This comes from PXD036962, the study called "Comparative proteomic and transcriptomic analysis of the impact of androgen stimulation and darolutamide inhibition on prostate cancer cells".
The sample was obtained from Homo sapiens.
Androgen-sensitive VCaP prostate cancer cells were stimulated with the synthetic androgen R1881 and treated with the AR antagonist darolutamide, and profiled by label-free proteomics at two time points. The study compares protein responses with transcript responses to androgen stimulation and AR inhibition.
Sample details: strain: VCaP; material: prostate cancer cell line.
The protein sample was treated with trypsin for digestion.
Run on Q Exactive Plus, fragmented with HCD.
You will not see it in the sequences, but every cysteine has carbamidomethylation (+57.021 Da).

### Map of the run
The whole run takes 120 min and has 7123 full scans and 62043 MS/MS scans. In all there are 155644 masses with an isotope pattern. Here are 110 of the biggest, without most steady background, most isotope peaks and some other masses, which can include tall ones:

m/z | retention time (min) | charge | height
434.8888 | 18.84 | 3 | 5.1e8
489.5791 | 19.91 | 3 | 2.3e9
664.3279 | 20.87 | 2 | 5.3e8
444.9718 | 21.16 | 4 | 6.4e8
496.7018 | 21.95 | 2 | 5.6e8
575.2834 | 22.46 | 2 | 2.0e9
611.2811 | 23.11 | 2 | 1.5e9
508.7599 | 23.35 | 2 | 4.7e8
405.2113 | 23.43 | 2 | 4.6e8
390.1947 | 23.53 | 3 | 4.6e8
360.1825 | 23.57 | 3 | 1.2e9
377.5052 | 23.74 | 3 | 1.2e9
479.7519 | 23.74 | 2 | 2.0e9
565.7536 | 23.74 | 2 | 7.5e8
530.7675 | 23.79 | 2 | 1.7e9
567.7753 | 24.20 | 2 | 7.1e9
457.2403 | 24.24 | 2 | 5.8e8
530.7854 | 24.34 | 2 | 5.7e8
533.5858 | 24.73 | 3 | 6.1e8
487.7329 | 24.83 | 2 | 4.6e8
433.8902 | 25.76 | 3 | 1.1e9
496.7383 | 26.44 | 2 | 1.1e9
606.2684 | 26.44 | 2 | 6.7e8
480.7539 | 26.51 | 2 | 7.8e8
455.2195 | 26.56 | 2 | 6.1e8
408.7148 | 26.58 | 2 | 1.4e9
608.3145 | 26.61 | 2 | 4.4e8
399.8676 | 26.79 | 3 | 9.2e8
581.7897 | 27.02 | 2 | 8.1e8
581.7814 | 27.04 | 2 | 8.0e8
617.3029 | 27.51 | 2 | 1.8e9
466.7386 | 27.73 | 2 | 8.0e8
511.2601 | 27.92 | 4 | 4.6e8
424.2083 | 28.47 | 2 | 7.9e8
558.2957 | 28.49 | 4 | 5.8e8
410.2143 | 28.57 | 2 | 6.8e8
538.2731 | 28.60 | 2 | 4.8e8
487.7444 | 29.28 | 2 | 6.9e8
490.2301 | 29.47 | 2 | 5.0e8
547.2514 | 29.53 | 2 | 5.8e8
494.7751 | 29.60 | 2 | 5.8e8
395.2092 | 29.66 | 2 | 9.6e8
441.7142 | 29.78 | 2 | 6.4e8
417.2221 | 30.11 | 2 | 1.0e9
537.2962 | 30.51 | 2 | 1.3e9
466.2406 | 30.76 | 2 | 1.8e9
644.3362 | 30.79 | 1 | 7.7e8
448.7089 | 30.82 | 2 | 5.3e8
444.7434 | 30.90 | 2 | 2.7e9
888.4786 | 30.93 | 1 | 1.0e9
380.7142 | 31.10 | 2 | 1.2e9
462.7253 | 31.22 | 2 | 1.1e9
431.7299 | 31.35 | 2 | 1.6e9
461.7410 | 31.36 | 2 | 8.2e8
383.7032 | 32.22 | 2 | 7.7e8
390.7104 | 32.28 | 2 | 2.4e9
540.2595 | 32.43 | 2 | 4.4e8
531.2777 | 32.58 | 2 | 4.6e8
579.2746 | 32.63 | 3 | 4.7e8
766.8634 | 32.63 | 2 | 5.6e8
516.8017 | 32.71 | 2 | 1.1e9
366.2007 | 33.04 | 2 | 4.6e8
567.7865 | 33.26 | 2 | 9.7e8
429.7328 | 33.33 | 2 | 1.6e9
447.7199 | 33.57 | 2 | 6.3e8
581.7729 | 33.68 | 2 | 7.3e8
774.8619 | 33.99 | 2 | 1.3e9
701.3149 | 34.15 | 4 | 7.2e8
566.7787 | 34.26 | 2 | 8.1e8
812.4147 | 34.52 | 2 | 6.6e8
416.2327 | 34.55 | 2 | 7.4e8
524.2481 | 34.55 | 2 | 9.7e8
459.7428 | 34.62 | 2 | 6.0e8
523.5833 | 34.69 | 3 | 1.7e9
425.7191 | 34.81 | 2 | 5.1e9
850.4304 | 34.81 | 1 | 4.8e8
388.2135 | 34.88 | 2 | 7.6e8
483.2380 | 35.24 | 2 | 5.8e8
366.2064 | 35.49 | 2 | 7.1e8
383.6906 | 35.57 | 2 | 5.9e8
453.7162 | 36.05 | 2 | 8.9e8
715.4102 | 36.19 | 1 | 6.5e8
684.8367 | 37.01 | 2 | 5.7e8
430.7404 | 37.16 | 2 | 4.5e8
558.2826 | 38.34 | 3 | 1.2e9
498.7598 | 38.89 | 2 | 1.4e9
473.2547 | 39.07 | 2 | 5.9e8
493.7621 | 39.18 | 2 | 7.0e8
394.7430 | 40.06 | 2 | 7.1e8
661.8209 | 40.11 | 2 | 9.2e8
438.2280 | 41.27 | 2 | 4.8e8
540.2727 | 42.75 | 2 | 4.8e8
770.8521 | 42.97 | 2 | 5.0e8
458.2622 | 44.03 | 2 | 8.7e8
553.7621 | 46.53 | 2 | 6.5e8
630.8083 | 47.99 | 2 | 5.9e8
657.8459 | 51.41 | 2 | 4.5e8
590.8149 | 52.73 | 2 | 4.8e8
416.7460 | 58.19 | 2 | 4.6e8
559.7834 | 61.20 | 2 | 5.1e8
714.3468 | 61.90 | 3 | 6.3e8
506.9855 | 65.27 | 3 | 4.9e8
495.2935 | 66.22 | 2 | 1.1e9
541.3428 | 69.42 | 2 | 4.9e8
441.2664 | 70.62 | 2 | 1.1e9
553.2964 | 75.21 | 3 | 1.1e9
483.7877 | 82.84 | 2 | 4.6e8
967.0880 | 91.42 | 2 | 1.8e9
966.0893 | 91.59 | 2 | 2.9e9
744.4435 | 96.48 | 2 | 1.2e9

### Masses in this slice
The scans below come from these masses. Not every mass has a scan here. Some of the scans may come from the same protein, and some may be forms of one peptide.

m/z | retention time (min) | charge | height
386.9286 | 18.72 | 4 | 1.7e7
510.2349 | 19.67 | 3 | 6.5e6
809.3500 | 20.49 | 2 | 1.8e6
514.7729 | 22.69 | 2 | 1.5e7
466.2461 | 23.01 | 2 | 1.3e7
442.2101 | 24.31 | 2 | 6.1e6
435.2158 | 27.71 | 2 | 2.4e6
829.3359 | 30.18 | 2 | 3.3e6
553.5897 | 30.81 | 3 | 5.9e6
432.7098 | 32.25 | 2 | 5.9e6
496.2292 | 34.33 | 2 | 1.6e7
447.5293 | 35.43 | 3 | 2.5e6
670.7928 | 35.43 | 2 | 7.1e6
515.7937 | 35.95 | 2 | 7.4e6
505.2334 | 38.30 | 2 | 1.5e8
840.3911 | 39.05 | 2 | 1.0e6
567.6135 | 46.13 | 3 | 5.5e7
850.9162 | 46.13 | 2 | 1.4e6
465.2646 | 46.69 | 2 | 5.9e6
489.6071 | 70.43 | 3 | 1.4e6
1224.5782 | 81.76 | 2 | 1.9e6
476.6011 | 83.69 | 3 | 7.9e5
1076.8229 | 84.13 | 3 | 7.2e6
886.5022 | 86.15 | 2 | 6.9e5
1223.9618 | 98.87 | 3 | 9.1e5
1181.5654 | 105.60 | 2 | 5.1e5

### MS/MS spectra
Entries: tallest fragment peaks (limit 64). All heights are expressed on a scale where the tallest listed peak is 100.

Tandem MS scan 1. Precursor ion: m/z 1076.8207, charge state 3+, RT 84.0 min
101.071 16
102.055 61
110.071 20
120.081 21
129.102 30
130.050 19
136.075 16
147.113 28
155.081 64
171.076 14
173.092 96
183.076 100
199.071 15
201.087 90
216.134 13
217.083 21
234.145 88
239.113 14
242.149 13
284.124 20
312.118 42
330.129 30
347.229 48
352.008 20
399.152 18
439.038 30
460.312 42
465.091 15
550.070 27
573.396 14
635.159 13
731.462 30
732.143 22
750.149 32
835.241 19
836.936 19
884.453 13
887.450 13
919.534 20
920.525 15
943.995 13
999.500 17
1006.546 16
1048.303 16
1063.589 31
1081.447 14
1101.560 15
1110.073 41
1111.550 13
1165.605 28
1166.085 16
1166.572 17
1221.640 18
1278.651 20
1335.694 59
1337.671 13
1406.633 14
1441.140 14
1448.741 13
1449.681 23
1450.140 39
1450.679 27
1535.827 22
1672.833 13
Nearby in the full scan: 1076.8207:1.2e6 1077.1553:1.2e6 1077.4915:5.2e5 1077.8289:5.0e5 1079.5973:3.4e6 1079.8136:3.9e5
ID: TMNN(+0.98)SAENHTANSSM(+15.99)AYPSLVAMASQRQAK via the M+1 peak, 10%; TMNNSAEN(+0.98)HTANSSM(+15.99)AYPSLVAMASQRQAK via the M+1 peak, 10%; TMN(+0.98)NSAENHTANSSM(+15.99)AYPSLVAMASQRQAK via the M+1 peak, 10%; TMNNSAENHTANSSMAYPSLVAM(+15.99)ASQRQAK via the M+2 peak, 10%
Identified fragments for the first candidate: 147.113 [y1], 884.453 [y16 2+], 1441.140 [y27 2+], 129.102 [y1-H2O], 101.071 [immonium Q], 102.055 [immonium E], 110.071 [immonium H], 136.075 [immonium Y]

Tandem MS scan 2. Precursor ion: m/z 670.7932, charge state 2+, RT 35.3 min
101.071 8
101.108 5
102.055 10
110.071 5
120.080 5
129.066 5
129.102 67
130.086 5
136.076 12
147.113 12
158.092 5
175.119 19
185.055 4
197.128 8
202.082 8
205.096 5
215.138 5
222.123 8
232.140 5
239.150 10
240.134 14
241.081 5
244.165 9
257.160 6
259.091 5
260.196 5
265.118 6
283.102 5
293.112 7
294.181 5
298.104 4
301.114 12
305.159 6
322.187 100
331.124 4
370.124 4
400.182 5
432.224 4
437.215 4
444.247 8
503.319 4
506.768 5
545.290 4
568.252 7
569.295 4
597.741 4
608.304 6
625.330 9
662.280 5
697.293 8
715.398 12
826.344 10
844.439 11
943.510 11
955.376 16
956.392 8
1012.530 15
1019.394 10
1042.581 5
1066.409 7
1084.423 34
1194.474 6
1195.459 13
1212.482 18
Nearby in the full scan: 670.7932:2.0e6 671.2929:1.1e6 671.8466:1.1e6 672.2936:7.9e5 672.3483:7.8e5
ID: KQEEEEMDFR, 99%
Identified fragments: 175.119 [y1], 322.187 [y2], 437.215 [y3], 568.252 [y4], 697.293 [y5], 826.344 [y6], 955.376 [y7], 1084.423 [y8], 1212.482 [y9], 257.160 [b2], 1019.394 [b8], 158.092 [y1-NH3], 305.159 [y2-NH3], 1066.409 [y8-H2O], 1194.474 [y9-H2O], 1195.459 [y9-NH3], 597.741 [y9-H2O 2+], 239.150 [b2-H2O], 240.134 [b2-NH3], 101.108 [a1], 662.280 [precursor-NH3 2+], 241.081 [internal EE-H2O], 259.091 [internal EE], 101.071 [immonium Q], 102.055 [immonium E], 120.080 [immonium F]

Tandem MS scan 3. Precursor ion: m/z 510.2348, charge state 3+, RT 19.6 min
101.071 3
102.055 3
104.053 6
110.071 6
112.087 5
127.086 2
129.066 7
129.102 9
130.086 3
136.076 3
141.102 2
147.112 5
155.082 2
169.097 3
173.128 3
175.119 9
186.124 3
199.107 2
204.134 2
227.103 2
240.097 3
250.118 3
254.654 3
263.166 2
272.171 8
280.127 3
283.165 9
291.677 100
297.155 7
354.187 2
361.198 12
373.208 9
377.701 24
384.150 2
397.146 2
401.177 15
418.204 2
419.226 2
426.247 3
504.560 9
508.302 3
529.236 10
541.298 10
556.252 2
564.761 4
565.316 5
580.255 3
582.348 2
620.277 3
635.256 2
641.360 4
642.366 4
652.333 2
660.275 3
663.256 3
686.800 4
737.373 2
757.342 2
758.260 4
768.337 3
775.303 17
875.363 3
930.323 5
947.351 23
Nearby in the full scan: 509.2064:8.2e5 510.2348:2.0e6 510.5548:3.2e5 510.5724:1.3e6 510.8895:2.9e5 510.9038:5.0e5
ID: REDQMDGDGPRPR, 99%
Identified fragments: 175.119 [y1], 272.171 [y2], 263.166 [y4 2+], 582.348 [y5], 291.677 [y5 2+], 377.701 [y7 2+], 564.761 [y10 2+], 686.800 [y12 2+], 401.177 [b3], 529.236 [b4], 660.275 [b5], 775.303 [b6], 947.351 [b8], 508.302 [y4-NH3], 254.654 [y4-NH3 2+], 565.316 [y5-NH3], 283.165 [y5-NH3 2+], 737.373 [y7-NH3], 556.252 [y10-NH3 2+], 384.150 [b3-NH3], 930.323 [b8-NH3], 504.560 [precursor-NH3 3+], 127.086 [internal GP-CO], 155.082 [internal GP], 101.071 [immonium Q], 102.055 [immonium E], 104.053 [immonium M], 112.087 [immonium R-NH3]

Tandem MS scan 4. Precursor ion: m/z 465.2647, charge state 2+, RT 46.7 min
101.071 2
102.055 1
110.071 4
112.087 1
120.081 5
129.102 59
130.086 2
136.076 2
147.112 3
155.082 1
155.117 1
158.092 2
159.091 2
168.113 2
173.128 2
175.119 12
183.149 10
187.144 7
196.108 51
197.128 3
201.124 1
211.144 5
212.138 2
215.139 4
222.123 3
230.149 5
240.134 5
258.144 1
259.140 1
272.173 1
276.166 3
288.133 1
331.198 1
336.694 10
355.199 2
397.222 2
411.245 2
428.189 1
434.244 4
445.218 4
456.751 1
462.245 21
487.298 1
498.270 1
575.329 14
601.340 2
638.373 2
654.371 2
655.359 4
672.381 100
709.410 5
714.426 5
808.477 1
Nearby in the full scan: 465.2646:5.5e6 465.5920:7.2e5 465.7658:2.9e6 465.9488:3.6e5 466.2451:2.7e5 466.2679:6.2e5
ID: (+27.99)-TKPIWTR, 85%
Identified fragments: 175.119 [y1], 276.166 [y2], 462.245 [y3], 575.329 [y4], 672.381 [y5], 336.694 [y5 2+], 258.144 [b2], 355.199 [b3], 158.092 [y1-NH3], 259.140 [y2-NH3], 445.218 [y3-NH3], 655.359 [y5-NH3], 240.134 [b2-H2O], 102.055 [a1], 230.149 [a2], 456.751 [precursor-NH3 2+], 183.149 [internal PI-CO], 211.144 [internal PI], 288.133 [internal WT], 397.222 [internal PIW], 498.270 [internal PIWT], 112.087 [immonium R-NH3], 159.091 [immonium W]

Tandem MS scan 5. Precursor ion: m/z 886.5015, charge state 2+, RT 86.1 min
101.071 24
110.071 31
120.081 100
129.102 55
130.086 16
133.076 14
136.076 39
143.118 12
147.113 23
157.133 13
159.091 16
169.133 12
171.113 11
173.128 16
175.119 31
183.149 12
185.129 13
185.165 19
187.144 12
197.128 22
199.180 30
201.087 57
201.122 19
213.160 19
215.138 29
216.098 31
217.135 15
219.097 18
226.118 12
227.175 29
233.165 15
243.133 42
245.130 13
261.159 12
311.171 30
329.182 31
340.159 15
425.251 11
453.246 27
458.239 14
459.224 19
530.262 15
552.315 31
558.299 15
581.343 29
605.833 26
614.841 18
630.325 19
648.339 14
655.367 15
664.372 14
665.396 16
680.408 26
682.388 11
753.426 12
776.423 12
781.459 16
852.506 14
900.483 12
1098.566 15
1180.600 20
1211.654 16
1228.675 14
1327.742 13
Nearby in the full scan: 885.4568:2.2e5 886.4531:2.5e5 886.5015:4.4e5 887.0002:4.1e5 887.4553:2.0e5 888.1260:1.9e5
ID: QSLFATKPGGGALVLLEA, 90%
Identified fragments: 219.097 [y2], 216.098 [b2], 329.182 [b3], 648.339 [b6], 776.423 [b7], 558.299 [b12 2+], 1228.675 [b13], 614.841 [b13 2+], 1327.742 [b14], 664.372 [b14 2+], 201.087 [y2-H2O], 311.171 [b3-H2O], 458.239 [b4-H2O], 459.224 [b4-NH3], 530.262 [b5-NH3], 630.325 [b6-H2O], 1098.566 [b12-NH3], 1211.654 [b13-NH3], 605.833 [b13-H2O 2+], 655.367 [b14-H2O 2+], 101.071 [a1], 453.246 [internal PGGGAL], 120.081 [immonium F]

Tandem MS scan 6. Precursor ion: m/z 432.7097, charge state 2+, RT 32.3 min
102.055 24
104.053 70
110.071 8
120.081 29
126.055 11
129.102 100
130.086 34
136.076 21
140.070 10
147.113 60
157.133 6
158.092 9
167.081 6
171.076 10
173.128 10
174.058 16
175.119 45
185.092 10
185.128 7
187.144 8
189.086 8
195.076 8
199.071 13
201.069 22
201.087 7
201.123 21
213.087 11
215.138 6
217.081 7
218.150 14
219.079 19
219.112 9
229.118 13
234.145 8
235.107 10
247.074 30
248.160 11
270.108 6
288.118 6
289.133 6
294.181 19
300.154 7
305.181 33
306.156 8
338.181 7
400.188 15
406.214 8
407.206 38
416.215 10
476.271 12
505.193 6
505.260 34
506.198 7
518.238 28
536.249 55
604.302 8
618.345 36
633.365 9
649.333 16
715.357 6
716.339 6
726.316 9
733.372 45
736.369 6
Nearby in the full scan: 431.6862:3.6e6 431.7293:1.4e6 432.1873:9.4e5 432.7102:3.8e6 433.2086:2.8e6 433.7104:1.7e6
ID: MDLAESAK, 99%
Identified fragments: 147.113 [y1], 218.150 [y2], 305.181 [y3], 505.260 [y5], 618.345 [y6], 733.372 [y7], 247.074 [b2], 129.102 [y1-H2O], 130.086 [y1-NH3], 201.123 [y2-NH3], 416.215 [y4-H2O], 715.357 [y7-H2O], 716.339 [y7-NH3], 219.079 [a2], 270.108 [internal AES-H2O], 288.118 [internal AES], 300.154 [internal DLA], 102.055 [immonium E], 104.053 [immonium M]

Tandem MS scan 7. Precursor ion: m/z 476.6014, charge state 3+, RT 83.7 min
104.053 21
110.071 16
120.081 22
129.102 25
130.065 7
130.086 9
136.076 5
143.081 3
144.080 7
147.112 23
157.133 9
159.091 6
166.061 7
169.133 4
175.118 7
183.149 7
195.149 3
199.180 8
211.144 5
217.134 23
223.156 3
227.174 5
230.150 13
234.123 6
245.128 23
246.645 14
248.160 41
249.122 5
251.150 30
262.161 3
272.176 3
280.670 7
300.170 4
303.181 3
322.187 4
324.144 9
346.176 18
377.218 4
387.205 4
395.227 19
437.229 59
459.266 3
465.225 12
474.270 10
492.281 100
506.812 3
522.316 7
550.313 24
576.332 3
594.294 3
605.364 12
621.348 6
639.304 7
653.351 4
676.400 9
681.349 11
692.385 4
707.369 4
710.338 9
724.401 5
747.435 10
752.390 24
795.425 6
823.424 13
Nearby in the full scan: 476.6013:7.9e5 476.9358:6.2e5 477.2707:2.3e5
ID: IHWLMAALPFTK, 99%
Identified fragments: 147.112 [y1], 248.160 [y2], 395.227 [y3], 492.281 [y4], 246.645 [y4 2+], 605.364 [y5], 676.400 [y6], 747.435 [y7], 251.150 [b2], 437.229 [b3], 550.313 [b4], 681.349 [b5], 752.390 [b6], 823.424 [b7], 129.102 [y1-H2O], 130.086 [y1-NH3], 230.150 [y2-H2O], 377.218 [y3-H2O], 474.270 [y4-H2O], 223.156 [a2], 522.316 [a4], 143.081 [internal AA], 183.149 [internal LP-CO], 211.144 [internal LP], 217.134 [internal PF-CO], 245.128 [internal PF], 249.122 [internal FT], 272.176 [internal WL-CO], 300.170 [internal WL], 324.144 [internal HW], 346.176 [internal PFT], 387.205 [internal LMAA], 104.053 [immonium M], 110.071 [immonium H], 120.081 [immonium F], 159.091 [immonium W]

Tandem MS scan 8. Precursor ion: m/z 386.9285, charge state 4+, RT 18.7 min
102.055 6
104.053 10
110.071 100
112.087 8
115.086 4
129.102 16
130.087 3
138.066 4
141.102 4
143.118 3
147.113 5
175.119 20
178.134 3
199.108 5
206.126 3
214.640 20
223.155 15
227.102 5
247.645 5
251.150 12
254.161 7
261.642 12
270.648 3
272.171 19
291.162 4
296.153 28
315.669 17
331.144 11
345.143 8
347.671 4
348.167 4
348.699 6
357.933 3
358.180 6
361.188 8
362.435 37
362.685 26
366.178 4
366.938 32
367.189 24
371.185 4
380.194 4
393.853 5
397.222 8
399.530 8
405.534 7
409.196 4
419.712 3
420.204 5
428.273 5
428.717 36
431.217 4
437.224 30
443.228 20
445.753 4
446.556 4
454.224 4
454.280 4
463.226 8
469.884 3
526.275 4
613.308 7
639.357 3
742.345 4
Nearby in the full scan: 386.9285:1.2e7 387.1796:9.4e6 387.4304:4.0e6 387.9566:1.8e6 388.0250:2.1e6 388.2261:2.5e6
ID: REDQM(+15.99)DGDGPRPR, 40%
Identified fragments: 175.119 [y1], 272.171 [y2], 428.273 [y3], 214.640 [y3 2+], 254.161 [y2-H2O], 206.126 [y3-NH3 2+], 102.055 [immonium E], 104.053 [immonium M], 112.087 [immonium R-NH3]

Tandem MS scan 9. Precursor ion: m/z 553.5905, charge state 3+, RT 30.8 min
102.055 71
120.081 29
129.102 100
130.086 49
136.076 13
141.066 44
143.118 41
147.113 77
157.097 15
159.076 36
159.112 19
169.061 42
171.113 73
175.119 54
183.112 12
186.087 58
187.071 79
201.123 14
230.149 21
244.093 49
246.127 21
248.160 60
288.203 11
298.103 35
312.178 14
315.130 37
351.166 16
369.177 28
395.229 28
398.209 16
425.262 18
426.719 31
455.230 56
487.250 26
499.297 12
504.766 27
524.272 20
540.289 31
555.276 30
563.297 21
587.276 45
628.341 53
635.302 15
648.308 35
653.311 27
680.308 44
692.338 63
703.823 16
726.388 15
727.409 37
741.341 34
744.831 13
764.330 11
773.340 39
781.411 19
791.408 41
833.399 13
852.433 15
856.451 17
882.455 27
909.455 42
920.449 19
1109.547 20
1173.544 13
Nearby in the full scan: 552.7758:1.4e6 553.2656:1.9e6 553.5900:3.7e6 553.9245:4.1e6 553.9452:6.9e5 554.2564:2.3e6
ID: LGEGEGSM(+15.99)TKEEFTK, 99%
Identified fragments: 147.113 [y1], 248.160 [y2], 395.229 [y3], 524.272 [y4], 653.311 [y5], 781.411 [y6], 882.455 [y7], 1173.544 [y10], 587.276 [y10 2+], 680.308 [y12 2+], 744.831 [y13 2+], 773.340 [y14 2+], 171.113 [b2], 129.102 [y1-H2O], 130.086 [y1-NH3], 230.149 [y2-H2O], 635.302 [y5-H2O], 1109.547 [y10-CH4SO], 555.276 [y10-CH4SO 2+], 648.308 [y12-CH4SO 2+], 741.341 [y14-CH4SO 2+], 764.330 [y14-H2O 2+], 143.118 [a2], 244.093 [internal GEG], 102.055 [immonium E], 120.081 [immonium F]

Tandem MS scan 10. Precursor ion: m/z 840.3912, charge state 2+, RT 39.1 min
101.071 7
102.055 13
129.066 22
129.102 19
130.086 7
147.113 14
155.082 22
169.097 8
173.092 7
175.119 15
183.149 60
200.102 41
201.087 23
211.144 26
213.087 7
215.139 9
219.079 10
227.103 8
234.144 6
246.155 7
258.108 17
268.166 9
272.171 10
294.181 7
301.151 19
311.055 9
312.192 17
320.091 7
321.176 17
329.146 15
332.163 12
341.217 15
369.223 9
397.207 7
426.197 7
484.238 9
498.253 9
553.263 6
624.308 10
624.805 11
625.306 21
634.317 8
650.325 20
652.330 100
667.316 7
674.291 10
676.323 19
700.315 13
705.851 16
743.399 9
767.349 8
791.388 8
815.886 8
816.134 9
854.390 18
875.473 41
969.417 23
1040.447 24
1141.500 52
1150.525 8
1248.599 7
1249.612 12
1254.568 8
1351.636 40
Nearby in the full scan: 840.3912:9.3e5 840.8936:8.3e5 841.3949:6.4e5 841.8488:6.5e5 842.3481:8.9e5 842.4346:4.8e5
ID: AGAEPITADSDPAYSSK, 99%
Identified fragments: 147.113 [y1], 234.144 [y2], 321.176 [y3], 484.238 [y4], 652.330 [y6], 767.349 [y7], 854.390 [y8], 969.417 [y9], 1040.447 [y10], 1141.500 [y11], 1254.568 [y12], 1351.636 [y13], 676.323 [y13 2+], 129.066 [b2], 200.102 [b3], 329.146 [b4], 426.197 [b5], 129.102 [y1-H2O], 130.086 [y1-NH3], 634.317 [y6-H2O], 667.316 [y13-H2O 2+], 101.071 [a2], 301.151 [a4], 155.082 [internal TA-H2O], 169.097 [internal PA], 173.092 [internal TA], 183.149 [internal PI-CO], 201.087 [internal AE], 211.144 [internal PI], 213.087 [internal DP], 215.139 [internal IT], 227.103 [internal EP], 258.108 [internal GAE], 294.181 [internal PIT-H2O], 312.192 [internal PIT], 498.253 [internal PITAD], 102.055 [immonium E]

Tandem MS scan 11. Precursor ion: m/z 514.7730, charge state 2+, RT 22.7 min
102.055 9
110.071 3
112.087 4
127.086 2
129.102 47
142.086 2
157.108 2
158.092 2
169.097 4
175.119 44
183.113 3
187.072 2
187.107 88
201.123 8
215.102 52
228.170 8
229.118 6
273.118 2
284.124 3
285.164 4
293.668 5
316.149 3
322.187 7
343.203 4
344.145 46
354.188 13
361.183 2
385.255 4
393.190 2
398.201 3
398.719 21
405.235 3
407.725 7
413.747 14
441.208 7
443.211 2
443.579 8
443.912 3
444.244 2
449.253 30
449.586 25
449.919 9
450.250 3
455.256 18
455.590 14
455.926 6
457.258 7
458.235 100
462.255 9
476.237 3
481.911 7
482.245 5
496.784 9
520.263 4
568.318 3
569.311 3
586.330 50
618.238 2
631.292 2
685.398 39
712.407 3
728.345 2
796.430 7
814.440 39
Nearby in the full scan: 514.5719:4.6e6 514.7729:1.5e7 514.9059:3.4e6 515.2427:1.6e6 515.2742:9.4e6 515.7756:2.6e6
ID: DVEVKPADR, 99%
Identified fragments: 175.119 [y1], 361.183 [y3], 458.235 [y4], 586.330 [y5], 293.668 [y5 2+], 685.398 [y6], 343.203 [y6 2+], 814.440 [y7], 407.725 [y7 2+], 457.258 [y8 2+], 215.102 [b2], 344.145 [b3], 443.211 [b4], 157.108 [y1-H2O], 158.092 [y1-NH3], 273.118 [y2-NH3], 441.208 [y4-NH3], 568.318 [y5-H2O], 796.430 [y7-H2O], 398.719 [y7-H2O 2+], 187.107 [a2], 316.149 [a3], 169.097 [internal PA], 187.072 [internal AD], 201.123 [internal VE-CO], 228.170 [internal VK], 229.118 [internal VE], 284.124 [internal PAD], 102.055 [immonium E], 112.087 [immonium R-NH3]

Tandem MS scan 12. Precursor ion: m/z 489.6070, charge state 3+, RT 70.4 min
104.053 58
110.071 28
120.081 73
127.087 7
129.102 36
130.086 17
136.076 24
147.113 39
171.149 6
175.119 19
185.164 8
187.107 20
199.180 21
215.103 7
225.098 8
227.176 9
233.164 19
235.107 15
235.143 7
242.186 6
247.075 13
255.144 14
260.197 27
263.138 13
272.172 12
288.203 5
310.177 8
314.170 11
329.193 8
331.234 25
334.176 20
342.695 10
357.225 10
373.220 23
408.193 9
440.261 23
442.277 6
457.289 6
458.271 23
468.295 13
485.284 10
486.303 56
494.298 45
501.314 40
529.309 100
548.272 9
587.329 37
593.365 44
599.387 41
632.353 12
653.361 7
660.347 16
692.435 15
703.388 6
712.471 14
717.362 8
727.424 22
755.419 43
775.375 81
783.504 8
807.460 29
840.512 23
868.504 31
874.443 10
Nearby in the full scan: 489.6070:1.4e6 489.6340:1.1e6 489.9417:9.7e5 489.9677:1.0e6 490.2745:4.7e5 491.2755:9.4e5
ID: (+27.99)-KTVTAMDVVYALK, 25%; KTVT(+27.99)AMDVVYALK, 10%; KT(+27.99)VTAMDVVYALK, 10%; K(+27.99)TVTAMDVVYALK, 10%
Identified fragments for the first candidate: 147.113 [y1], 260.197 [y2], 331.234 [y3], 494.298 [y4], 593.365 [y5], 692.435 [y6], 807.460 [y7], 130.086 [y1-NH3], 242.186 [y2-H2O], 129.102 [a1], 314.170 [internal DVV], 334.176 [internal VYA], 104.053 [immonium M], 136.076 [immonium Y]

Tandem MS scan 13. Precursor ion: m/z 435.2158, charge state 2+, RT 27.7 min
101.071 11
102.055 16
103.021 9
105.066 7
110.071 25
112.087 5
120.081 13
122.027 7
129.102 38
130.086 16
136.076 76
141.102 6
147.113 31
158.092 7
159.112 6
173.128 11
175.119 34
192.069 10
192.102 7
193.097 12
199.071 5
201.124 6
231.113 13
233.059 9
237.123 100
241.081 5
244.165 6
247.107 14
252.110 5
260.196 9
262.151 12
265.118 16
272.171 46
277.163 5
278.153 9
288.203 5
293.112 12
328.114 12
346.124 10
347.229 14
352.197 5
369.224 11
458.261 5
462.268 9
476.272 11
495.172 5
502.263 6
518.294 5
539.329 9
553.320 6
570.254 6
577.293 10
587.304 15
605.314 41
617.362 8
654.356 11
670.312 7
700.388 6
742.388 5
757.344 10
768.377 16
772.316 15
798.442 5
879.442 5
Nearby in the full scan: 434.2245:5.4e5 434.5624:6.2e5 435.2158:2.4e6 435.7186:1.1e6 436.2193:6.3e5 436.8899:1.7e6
ID: TYEESIK, 99%
Identified fragments: 147.113 [y1], 260.196 [y2], 347.229 [y3], 476.272 [y4], 605.314 [y5], 768.377 [y6], 265.118 [b2], 129.102 [y1-H2O], 130.086 [y1-NH3], 458.261 [y4-H2O], 587.304 [y5-H2O], 247.107 [b2-H2O], 237.123 [a2], 173.128 [internal SI-CO], 201.124 [internal SI], 293.112 [internal YE], 328.114 [internal EES-H2O], 346.124 [internal EES], 102.055 [immonium E], 136.076 [immonium Y]

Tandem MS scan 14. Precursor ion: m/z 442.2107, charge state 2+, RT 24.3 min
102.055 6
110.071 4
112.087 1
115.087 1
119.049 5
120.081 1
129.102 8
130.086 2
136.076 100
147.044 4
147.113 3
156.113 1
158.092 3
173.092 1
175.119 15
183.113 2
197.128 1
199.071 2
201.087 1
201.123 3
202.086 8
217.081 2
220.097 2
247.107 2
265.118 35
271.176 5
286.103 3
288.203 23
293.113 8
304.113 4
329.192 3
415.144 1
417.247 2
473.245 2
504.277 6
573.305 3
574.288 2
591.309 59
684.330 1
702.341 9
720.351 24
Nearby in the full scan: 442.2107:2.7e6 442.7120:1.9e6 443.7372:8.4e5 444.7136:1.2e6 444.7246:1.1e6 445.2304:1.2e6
ID: YESSEIR, 99%
Identified fragments: 175.119 [y1], 288.203 [y2], 417.247 [y3], 504.277 [y4], 591.309 [y5], 720.351 [y6], 293.113 [b2], 158.092 [y1-NH3], 271.176 [y2-NH3], 574.288 [y5-NH3], 702.341 [y6-H2O], 265.118 [a2], 199.071 [internal ES-H2O], 217.081 [internal ES], 286.103 [internal ESS-H2O], 304.113 [internal ESS], 102.055 [immonium E], 112.087 [immonium R-NH3], 136.076 [immonium Y]

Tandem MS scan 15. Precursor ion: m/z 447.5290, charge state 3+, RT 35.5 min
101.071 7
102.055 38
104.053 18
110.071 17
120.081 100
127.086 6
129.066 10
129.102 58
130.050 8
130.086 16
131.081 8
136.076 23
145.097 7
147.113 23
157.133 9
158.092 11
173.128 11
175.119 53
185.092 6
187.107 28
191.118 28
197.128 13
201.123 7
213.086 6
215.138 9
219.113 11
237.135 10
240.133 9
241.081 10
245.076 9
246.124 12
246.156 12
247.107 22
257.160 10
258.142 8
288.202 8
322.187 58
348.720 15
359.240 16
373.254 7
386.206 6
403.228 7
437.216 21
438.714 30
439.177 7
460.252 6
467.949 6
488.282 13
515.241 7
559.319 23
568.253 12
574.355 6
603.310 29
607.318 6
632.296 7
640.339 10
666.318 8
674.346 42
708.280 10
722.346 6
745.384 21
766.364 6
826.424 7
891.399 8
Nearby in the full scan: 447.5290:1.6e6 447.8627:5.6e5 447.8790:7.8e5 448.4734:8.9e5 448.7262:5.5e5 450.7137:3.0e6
The same neutral mass as scan 2, at another charge and at about the same time. Shared peaks include that scan's b2, y1, y2, y3 and y4.
ID: KQEEEEMDFR, 90%
Identified fragments: 175.119 [y1], 322.187 [y2], 437.216 [y3], 219.113 [y3 2+], 568.253 [y4], 257.160 [b2], 386.206 [b3], 515.241 [b4], 158.092 [y1-NH3], 240.133 [b2-NH3], 120.081 [b2-H2O 2+], 185.092 [b3-NH3 2+], 101.071 [immonium Q], 102.055 [immonium E], 104.053 [immonium M]

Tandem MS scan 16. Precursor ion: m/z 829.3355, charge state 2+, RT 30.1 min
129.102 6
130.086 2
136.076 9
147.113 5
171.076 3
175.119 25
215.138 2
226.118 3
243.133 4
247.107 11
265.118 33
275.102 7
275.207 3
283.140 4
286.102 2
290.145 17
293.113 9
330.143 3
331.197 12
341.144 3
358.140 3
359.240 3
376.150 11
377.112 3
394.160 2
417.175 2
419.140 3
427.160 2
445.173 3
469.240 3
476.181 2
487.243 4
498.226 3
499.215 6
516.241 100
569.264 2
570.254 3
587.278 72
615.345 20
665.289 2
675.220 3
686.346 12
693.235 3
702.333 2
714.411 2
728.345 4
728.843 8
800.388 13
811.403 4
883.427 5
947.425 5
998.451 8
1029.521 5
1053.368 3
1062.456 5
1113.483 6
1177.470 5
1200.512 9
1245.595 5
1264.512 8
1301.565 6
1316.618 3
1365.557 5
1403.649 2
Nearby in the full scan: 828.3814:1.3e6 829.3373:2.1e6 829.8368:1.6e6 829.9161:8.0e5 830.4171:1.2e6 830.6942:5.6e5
ID: EYTSDDM(+15.99)NVAPEDR, 99%
Identified fragments: 175.119 [y1], 290.145 [y2], 516.241 [y4], 587.278 [y5], 686.346 [y6], 800.388 [y7], 947.425 [y8], 1062.456 [y9], 1177.470 [y10], 1264.512 [y11], 1365.557 [y12], 293.113 [b2], 394.160 [b3], 498.226 [y4-H2O], 499.215 [y4-NH3], 569.264 [y5-H2O], 570.254 [y5-NH3], 883.427 [y8-CH4SO], 998.451 [y9-CH4SO], 1113.483 [y10-CH4SO], 1200.512 [y11-CH4SO], 1301.565 [y12-CH4SO], 275.102 [b2-H2O], 376.150 [b3-H2O], 693.235 [b6-H2O], 265.118 [a2], 377.112 [internal DM(+15.99)N], 419.140 [internal TSDD], 476.181 [internal DM(+15.99)NV], 136.076 [immonium Y]

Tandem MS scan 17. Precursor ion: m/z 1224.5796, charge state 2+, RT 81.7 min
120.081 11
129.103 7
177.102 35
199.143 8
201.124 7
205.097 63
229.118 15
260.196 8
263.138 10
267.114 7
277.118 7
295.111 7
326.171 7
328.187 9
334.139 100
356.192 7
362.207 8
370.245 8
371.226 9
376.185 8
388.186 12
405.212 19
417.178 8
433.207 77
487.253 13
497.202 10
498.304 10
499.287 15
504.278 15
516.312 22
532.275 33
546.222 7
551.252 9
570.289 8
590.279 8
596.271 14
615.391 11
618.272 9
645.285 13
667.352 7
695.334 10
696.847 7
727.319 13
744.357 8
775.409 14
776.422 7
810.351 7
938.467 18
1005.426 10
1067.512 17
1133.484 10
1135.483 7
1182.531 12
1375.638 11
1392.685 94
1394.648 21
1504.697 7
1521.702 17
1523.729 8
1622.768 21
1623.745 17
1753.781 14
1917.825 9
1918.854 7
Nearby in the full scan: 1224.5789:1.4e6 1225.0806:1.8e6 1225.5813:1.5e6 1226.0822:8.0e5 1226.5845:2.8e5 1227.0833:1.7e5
ID: GFEVVYMTEPIDEYCVQQLK, 99%
Identified fragments: 260.196 [y2], 516.312 [y4], 615.391 [y5], 775.409 [y6], 938.467 [y7], 1067.512 [y8], 1182.531 [y9], 1392.685 [y11], 696.847 [y11 2+], 1521.702 [y12], 1622.768 [y13], 1753.781 [y14], 205.097 [b2], 334.139 [b3], 433.207 [b4], 532.275 [b5], 695.334 [b6], 129.103 [y1-H2O], 370.245 [y3-H2O], 371.226 [y3-NH3], 498.304 [y4-H2O], 499.287 [y4-NH3], 1375.638 [y11-NH3], 1504.697 [y12-NH3], 177.102 [a2], 405.212 [a4], 504.278 [a5], 199.143 [internal VV], 201.124 [internal EV-CO], 229.118 [internal EV], 263.138 [internal VY], 267.114 [internal YM-CO], 277.118 [internal FE], 295.111 [internal YM], 326.171 [internal PID], 328.187 [internal EVV], 356.192 [internal VQQ], 362.207 [internal VVY], 376.185 [internal FEV], 618.272 [internal PIDEY], 120.081 [immonium F]

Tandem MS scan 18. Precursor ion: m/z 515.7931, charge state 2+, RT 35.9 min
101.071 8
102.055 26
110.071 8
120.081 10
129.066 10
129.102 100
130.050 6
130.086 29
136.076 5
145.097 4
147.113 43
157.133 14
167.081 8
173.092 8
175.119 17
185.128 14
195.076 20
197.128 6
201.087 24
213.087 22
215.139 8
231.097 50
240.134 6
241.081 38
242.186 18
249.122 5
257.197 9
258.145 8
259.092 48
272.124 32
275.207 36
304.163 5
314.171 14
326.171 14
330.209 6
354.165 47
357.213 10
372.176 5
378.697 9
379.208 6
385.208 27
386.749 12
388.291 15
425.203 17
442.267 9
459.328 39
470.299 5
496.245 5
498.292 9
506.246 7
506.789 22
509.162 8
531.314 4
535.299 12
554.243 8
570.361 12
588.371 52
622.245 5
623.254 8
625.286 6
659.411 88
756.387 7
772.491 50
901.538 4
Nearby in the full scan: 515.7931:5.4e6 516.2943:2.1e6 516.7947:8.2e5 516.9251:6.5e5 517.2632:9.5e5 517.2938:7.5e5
ID: EELAEALKK, 99%
Identified fragments: 147.113 [y1], 275.207 [y2], 388.291 [y3], 459.328 [y4], 588.371 [y5], 659.411 [y6], 330.209 [y6 2+], 772.491 [y7], 386.749 [y7 2+], 901.538 [y8], 259.092 [b2], 372.176 [b3], 129.102 [y1-H2O], 130.086 [y1-NH3], 257.197 [y2-H2O], 570.361 [y5-H2O], 442.267 [y8-H2O 2+], 241.081 [b2-H2O], 354.165 [b3-H2O], 425.203 [b4-H2O], 554.243 [b5-H2O], 625.286 [b6-H2O], 102.055 [a1], 231.097 [a2], 506.789 [precursor-H2O 2+], 157.133 [internal LA-CO], 173.092 [internal AE-CO], 185.128 [internal LA], 201.087 [internal AE], 242.186 [internal LK], 272.124 [internal AEA], 314.171 [internal ELA], 385.208 [internal LAEA]

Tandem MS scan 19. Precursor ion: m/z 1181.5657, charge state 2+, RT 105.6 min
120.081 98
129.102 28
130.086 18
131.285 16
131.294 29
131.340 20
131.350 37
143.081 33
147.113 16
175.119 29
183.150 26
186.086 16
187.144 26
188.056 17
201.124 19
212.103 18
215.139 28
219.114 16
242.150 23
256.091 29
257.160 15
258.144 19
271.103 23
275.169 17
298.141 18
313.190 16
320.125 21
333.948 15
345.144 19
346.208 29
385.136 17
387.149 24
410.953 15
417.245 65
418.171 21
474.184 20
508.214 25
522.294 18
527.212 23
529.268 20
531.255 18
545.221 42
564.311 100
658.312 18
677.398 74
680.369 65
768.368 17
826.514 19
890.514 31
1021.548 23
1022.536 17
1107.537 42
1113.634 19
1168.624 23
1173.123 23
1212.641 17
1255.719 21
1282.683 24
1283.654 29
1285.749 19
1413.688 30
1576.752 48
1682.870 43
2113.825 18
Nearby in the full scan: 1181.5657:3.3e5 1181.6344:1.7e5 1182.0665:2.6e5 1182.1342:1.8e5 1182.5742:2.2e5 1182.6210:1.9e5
ID: AAEDSALQYMNFMNVIFAAQK, 99%
Identified fragments: 147.113 [y1], 275.169 [y2], 346.208 [y3], 417.245 [y4], 564.311 [y5], 677.398 [y6], 890.514 [y8], 1021.548 [y9], 1168.624 [y10], 1282.683 [y11], 1413.688 [y12], 1576.752 [y13], 143.081 [b2], 387.149 [b4], 474.184 [b5], 545.221 [b6], 658.312 [b7], 129.102 [y1-H2O], 130.086 [y1-NH3], 257.160 [y2-H2O], 258.144 [y2-NH3], 527.212 [b6-H2O], 219.114 [internal FA], 242.150 [internal LQ], 120.081 [immonium F]

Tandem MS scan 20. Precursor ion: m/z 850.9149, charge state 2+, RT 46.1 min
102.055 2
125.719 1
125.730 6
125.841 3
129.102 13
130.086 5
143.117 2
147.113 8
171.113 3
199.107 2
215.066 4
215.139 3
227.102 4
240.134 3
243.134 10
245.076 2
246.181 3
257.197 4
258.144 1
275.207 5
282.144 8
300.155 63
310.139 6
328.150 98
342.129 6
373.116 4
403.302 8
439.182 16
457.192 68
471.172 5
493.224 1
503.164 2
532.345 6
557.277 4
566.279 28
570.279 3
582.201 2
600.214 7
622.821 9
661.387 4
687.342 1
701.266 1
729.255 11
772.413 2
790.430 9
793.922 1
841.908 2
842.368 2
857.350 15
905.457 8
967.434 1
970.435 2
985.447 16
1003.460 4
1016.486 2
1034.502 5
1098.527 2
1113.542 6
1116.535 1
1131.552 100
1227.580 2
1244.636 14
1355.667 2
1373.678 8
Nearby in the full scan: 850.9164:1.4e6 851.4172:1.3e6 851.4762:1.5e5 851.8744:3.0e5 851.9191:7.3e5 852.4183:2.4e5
ID: (+27.99)-EGLELPEDEEEKKK, 85%
Identified fragments: 147.113 [y1], 275.207 [y2], 403.302 [y3], 532.345 [y4], 661.387 [y5], 790.430 [y6], 905.457 [y7], 1034.502 [y8], 1131.552 [y9], 566.279 [y9 2+], 1244.636 [y10], 622.821 [y10 2+], 1373.678 [y11], 687.342 [y11 2+], 215.066 [b2], 328.150 [b3], 457.192 [b4], 570.279 [b5], 129.102 [y1-H2O], 130.086 [y1-NH3], 257.197 [y2-H2O], 772.413 [y6-H2O], 1016.486 [y8-H2O], 1113.542 [y9-H2O], 557.277 [y9-H2O 2+], 1355.667 [y11-H2O], 310.139 [b3-H2O], 439.182 [b4-H2O], 300.155 [a3], 841.908 [precursor-H2O 2+], 143.117 [internal GL-CO], 171.113 [internal GL], 199.107 [internal PE-CO], 215.139 [internal LE-CO], 227.102 [internal PE], 240.134 [internal EK-H2O], 243.134 [internal LE], 245.076 [internal ED], 258.144 [internal EK], 342.129 [internal PED], 471.172 [internal PEDE], 503.164 [internal EDEE], 600.214 [internal PEDEE], 729.255 [internal PEDEEE], 102.055 [immonium E]

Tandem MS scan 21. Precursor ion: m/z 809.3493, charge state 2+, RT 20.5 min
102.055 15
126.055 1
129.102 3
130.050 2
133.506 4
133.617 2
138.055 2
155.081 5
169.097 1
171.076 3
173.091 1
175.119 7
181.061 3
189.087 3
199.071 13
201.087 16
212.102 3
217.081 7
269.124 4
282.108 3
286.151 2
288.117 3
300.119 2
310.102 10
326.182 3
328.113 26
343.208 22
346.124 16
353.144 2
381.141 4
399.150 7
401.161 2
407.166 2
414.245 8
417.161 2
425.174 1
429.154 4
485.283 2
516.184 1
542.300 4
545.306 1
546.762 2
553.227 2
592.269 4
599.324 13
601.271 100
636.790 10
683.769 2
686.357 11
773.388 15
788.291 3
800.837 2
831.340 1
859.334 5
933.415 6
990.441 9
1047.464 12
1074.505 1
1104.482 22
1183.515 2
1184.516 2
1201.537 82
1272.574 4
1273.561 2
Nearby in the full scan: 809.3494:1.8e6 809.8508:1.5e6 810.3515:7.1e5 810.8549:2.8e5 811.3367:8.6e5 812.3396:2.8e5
ID: ESEAPGGGCSSGGAAPAR, 99%
Identified fragments: 175.119 [y1], 343.208 [y3], 414.245 [y4], 485.283 [y5], 542.300 [y6], 599.324 [y7], 686.357 [y8], 773.388 [y9], 933.415 [y10], 990.441 [y11], 1047.464 [y12], 1104.482 [y13], 1201.537 [y14], 601.271 [y14 2+], 1272.574 [y15], 636.790 [y15 2+], 217.081 [b2], 346.124 [b3], 417.161 [b4], 326.182 [y3-NH3], 1183.515 [y14-H2O], 1184.516 [y14-NH3], 592.269 [y14-H2O 2+], 199.071 [b2-H2O], 328.113 [b3-H2O], 399.150 [b4-H2O], 553.227 [b6-H2O], 102.055 [a1], 189.087 [a2], 800.837 [precursor-NH3 2+], 155.081 [internal PG], 169.097 [internal AP], 173.091 [internal EA-CO], 201.087 [internal EA], 212.102 [internal PGG], 269.124 [internal PGGG], 288.117 [internal SEA], 429.154 [internal PGGGC], 516.184 [internal PGGGCS]

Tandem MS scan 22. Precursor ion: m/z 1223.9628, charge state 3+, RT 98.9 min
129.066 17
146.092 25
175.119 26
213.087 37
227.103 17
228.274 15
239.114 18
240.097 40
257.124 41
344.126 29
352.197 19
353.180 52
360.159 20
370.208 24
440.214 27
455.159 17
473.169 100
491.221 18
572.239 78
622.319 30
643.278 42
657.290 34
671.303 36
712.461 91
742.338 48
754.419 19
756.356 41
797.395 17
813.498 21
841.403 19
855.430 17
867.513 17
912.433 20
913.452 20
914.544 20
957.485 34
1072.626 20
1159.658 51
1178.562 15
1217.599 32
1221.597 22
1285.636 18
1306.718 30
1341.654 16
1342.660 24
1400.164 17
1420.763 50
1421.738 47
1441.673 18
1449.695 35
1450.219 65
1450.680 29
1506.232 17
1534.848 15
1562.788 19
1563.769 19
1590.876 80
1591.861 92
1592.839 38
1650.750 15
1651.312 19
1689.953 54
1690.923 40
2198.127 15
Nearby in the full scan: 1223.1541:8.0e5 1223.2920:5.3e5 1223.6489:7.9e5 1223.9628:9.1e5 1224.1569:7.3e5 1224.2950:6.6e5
ID: no confident match

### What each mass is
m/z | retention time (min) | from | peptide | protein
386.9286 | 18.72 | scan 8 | REDQM(+15.99)DGDGPRPR (only a guess) | SURF2, if the peptide is right
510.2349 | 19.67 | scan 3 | REDQMDGDGPRPR | SURF2
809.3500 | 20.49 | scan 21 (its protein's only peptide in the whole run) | ESEAPGGGCSSGGAAPAR | SLC6A11 (rests on one peptide)
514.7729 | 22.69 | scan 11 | DVEVKPADR | MAN1B1
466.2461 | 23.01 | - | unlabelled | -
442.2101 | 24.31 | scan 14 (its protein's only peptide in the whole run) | YESSEIR | CRELD2 (rests on one peptide)
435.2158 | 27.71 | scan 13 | TYEESIK | SENP6
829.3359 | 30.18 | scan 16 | EYTSDDM(+15.99)NVAPEDR | ARFGEF1
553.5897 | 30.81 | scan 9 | LGEGEGSM(+15.99)TKEEFTK | SNX6
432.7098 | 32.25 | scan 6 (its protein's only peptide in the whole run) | MDLAESAK | ELP4 (rests on one peptide)
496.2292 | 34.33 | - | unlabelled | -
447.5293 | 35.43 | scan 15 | KQEEEEMDFR | AKT1
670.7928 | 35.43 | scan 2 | KQEEEEMDFR | AKT1
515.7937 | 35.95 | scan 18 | EELAEALKK | MCM4
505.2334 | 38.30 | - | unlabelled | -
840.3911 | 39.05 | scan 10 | AGAEPITADSDPAYSSK | CCAR2
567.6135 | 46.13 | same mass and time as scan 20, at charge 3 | (+27.99)-EGLELPEDEEEKKK | HSP90AB1 (or a close relative)
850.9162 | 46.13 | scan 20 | (+27.99)-EGLELPEDEEEKKK | HSP90AB1 (or a close relative)
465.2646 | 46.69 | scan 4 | (+27.99)-TKPIWTR | HSP90AB1 (or a close relative)
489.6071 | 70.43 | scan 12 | (+27.99)-KTVTAMDVVYALK (only a guess) | H4C1, if the peptide is right
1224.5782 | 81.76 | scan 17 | GFEVVYMTEPIDEYCVQQLK | HSP90AB1 (or a close relative)
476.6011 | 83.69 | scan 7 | IHWLMAALPFTK | GPR107
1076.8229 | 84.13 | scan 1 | TMNN(+0.98)SAENHTANSSM(+15.99)AYPSLVAMASQRQAK via the M+1 peak (only a guess) | IGBP1, if the peptide is right
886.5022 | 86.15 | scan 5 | QSLFATKPGGGALVLLEA | GALK2
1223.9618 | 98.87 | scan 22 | unlabelled | -
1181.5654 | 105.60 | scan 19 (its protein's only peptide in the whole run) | AAEDSALQYMNFMNVIFAAQK | GTF2H3 (rests on one peptide)

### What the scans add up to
- Scans 4, 17 and 20: 3 peptides of Heat shock protein HSP 90-beta (HSP90AB1, P08238). These scans cover residues 285-291, 507-526 and 539-552 of its 724 residues. Each could also come from a close relative.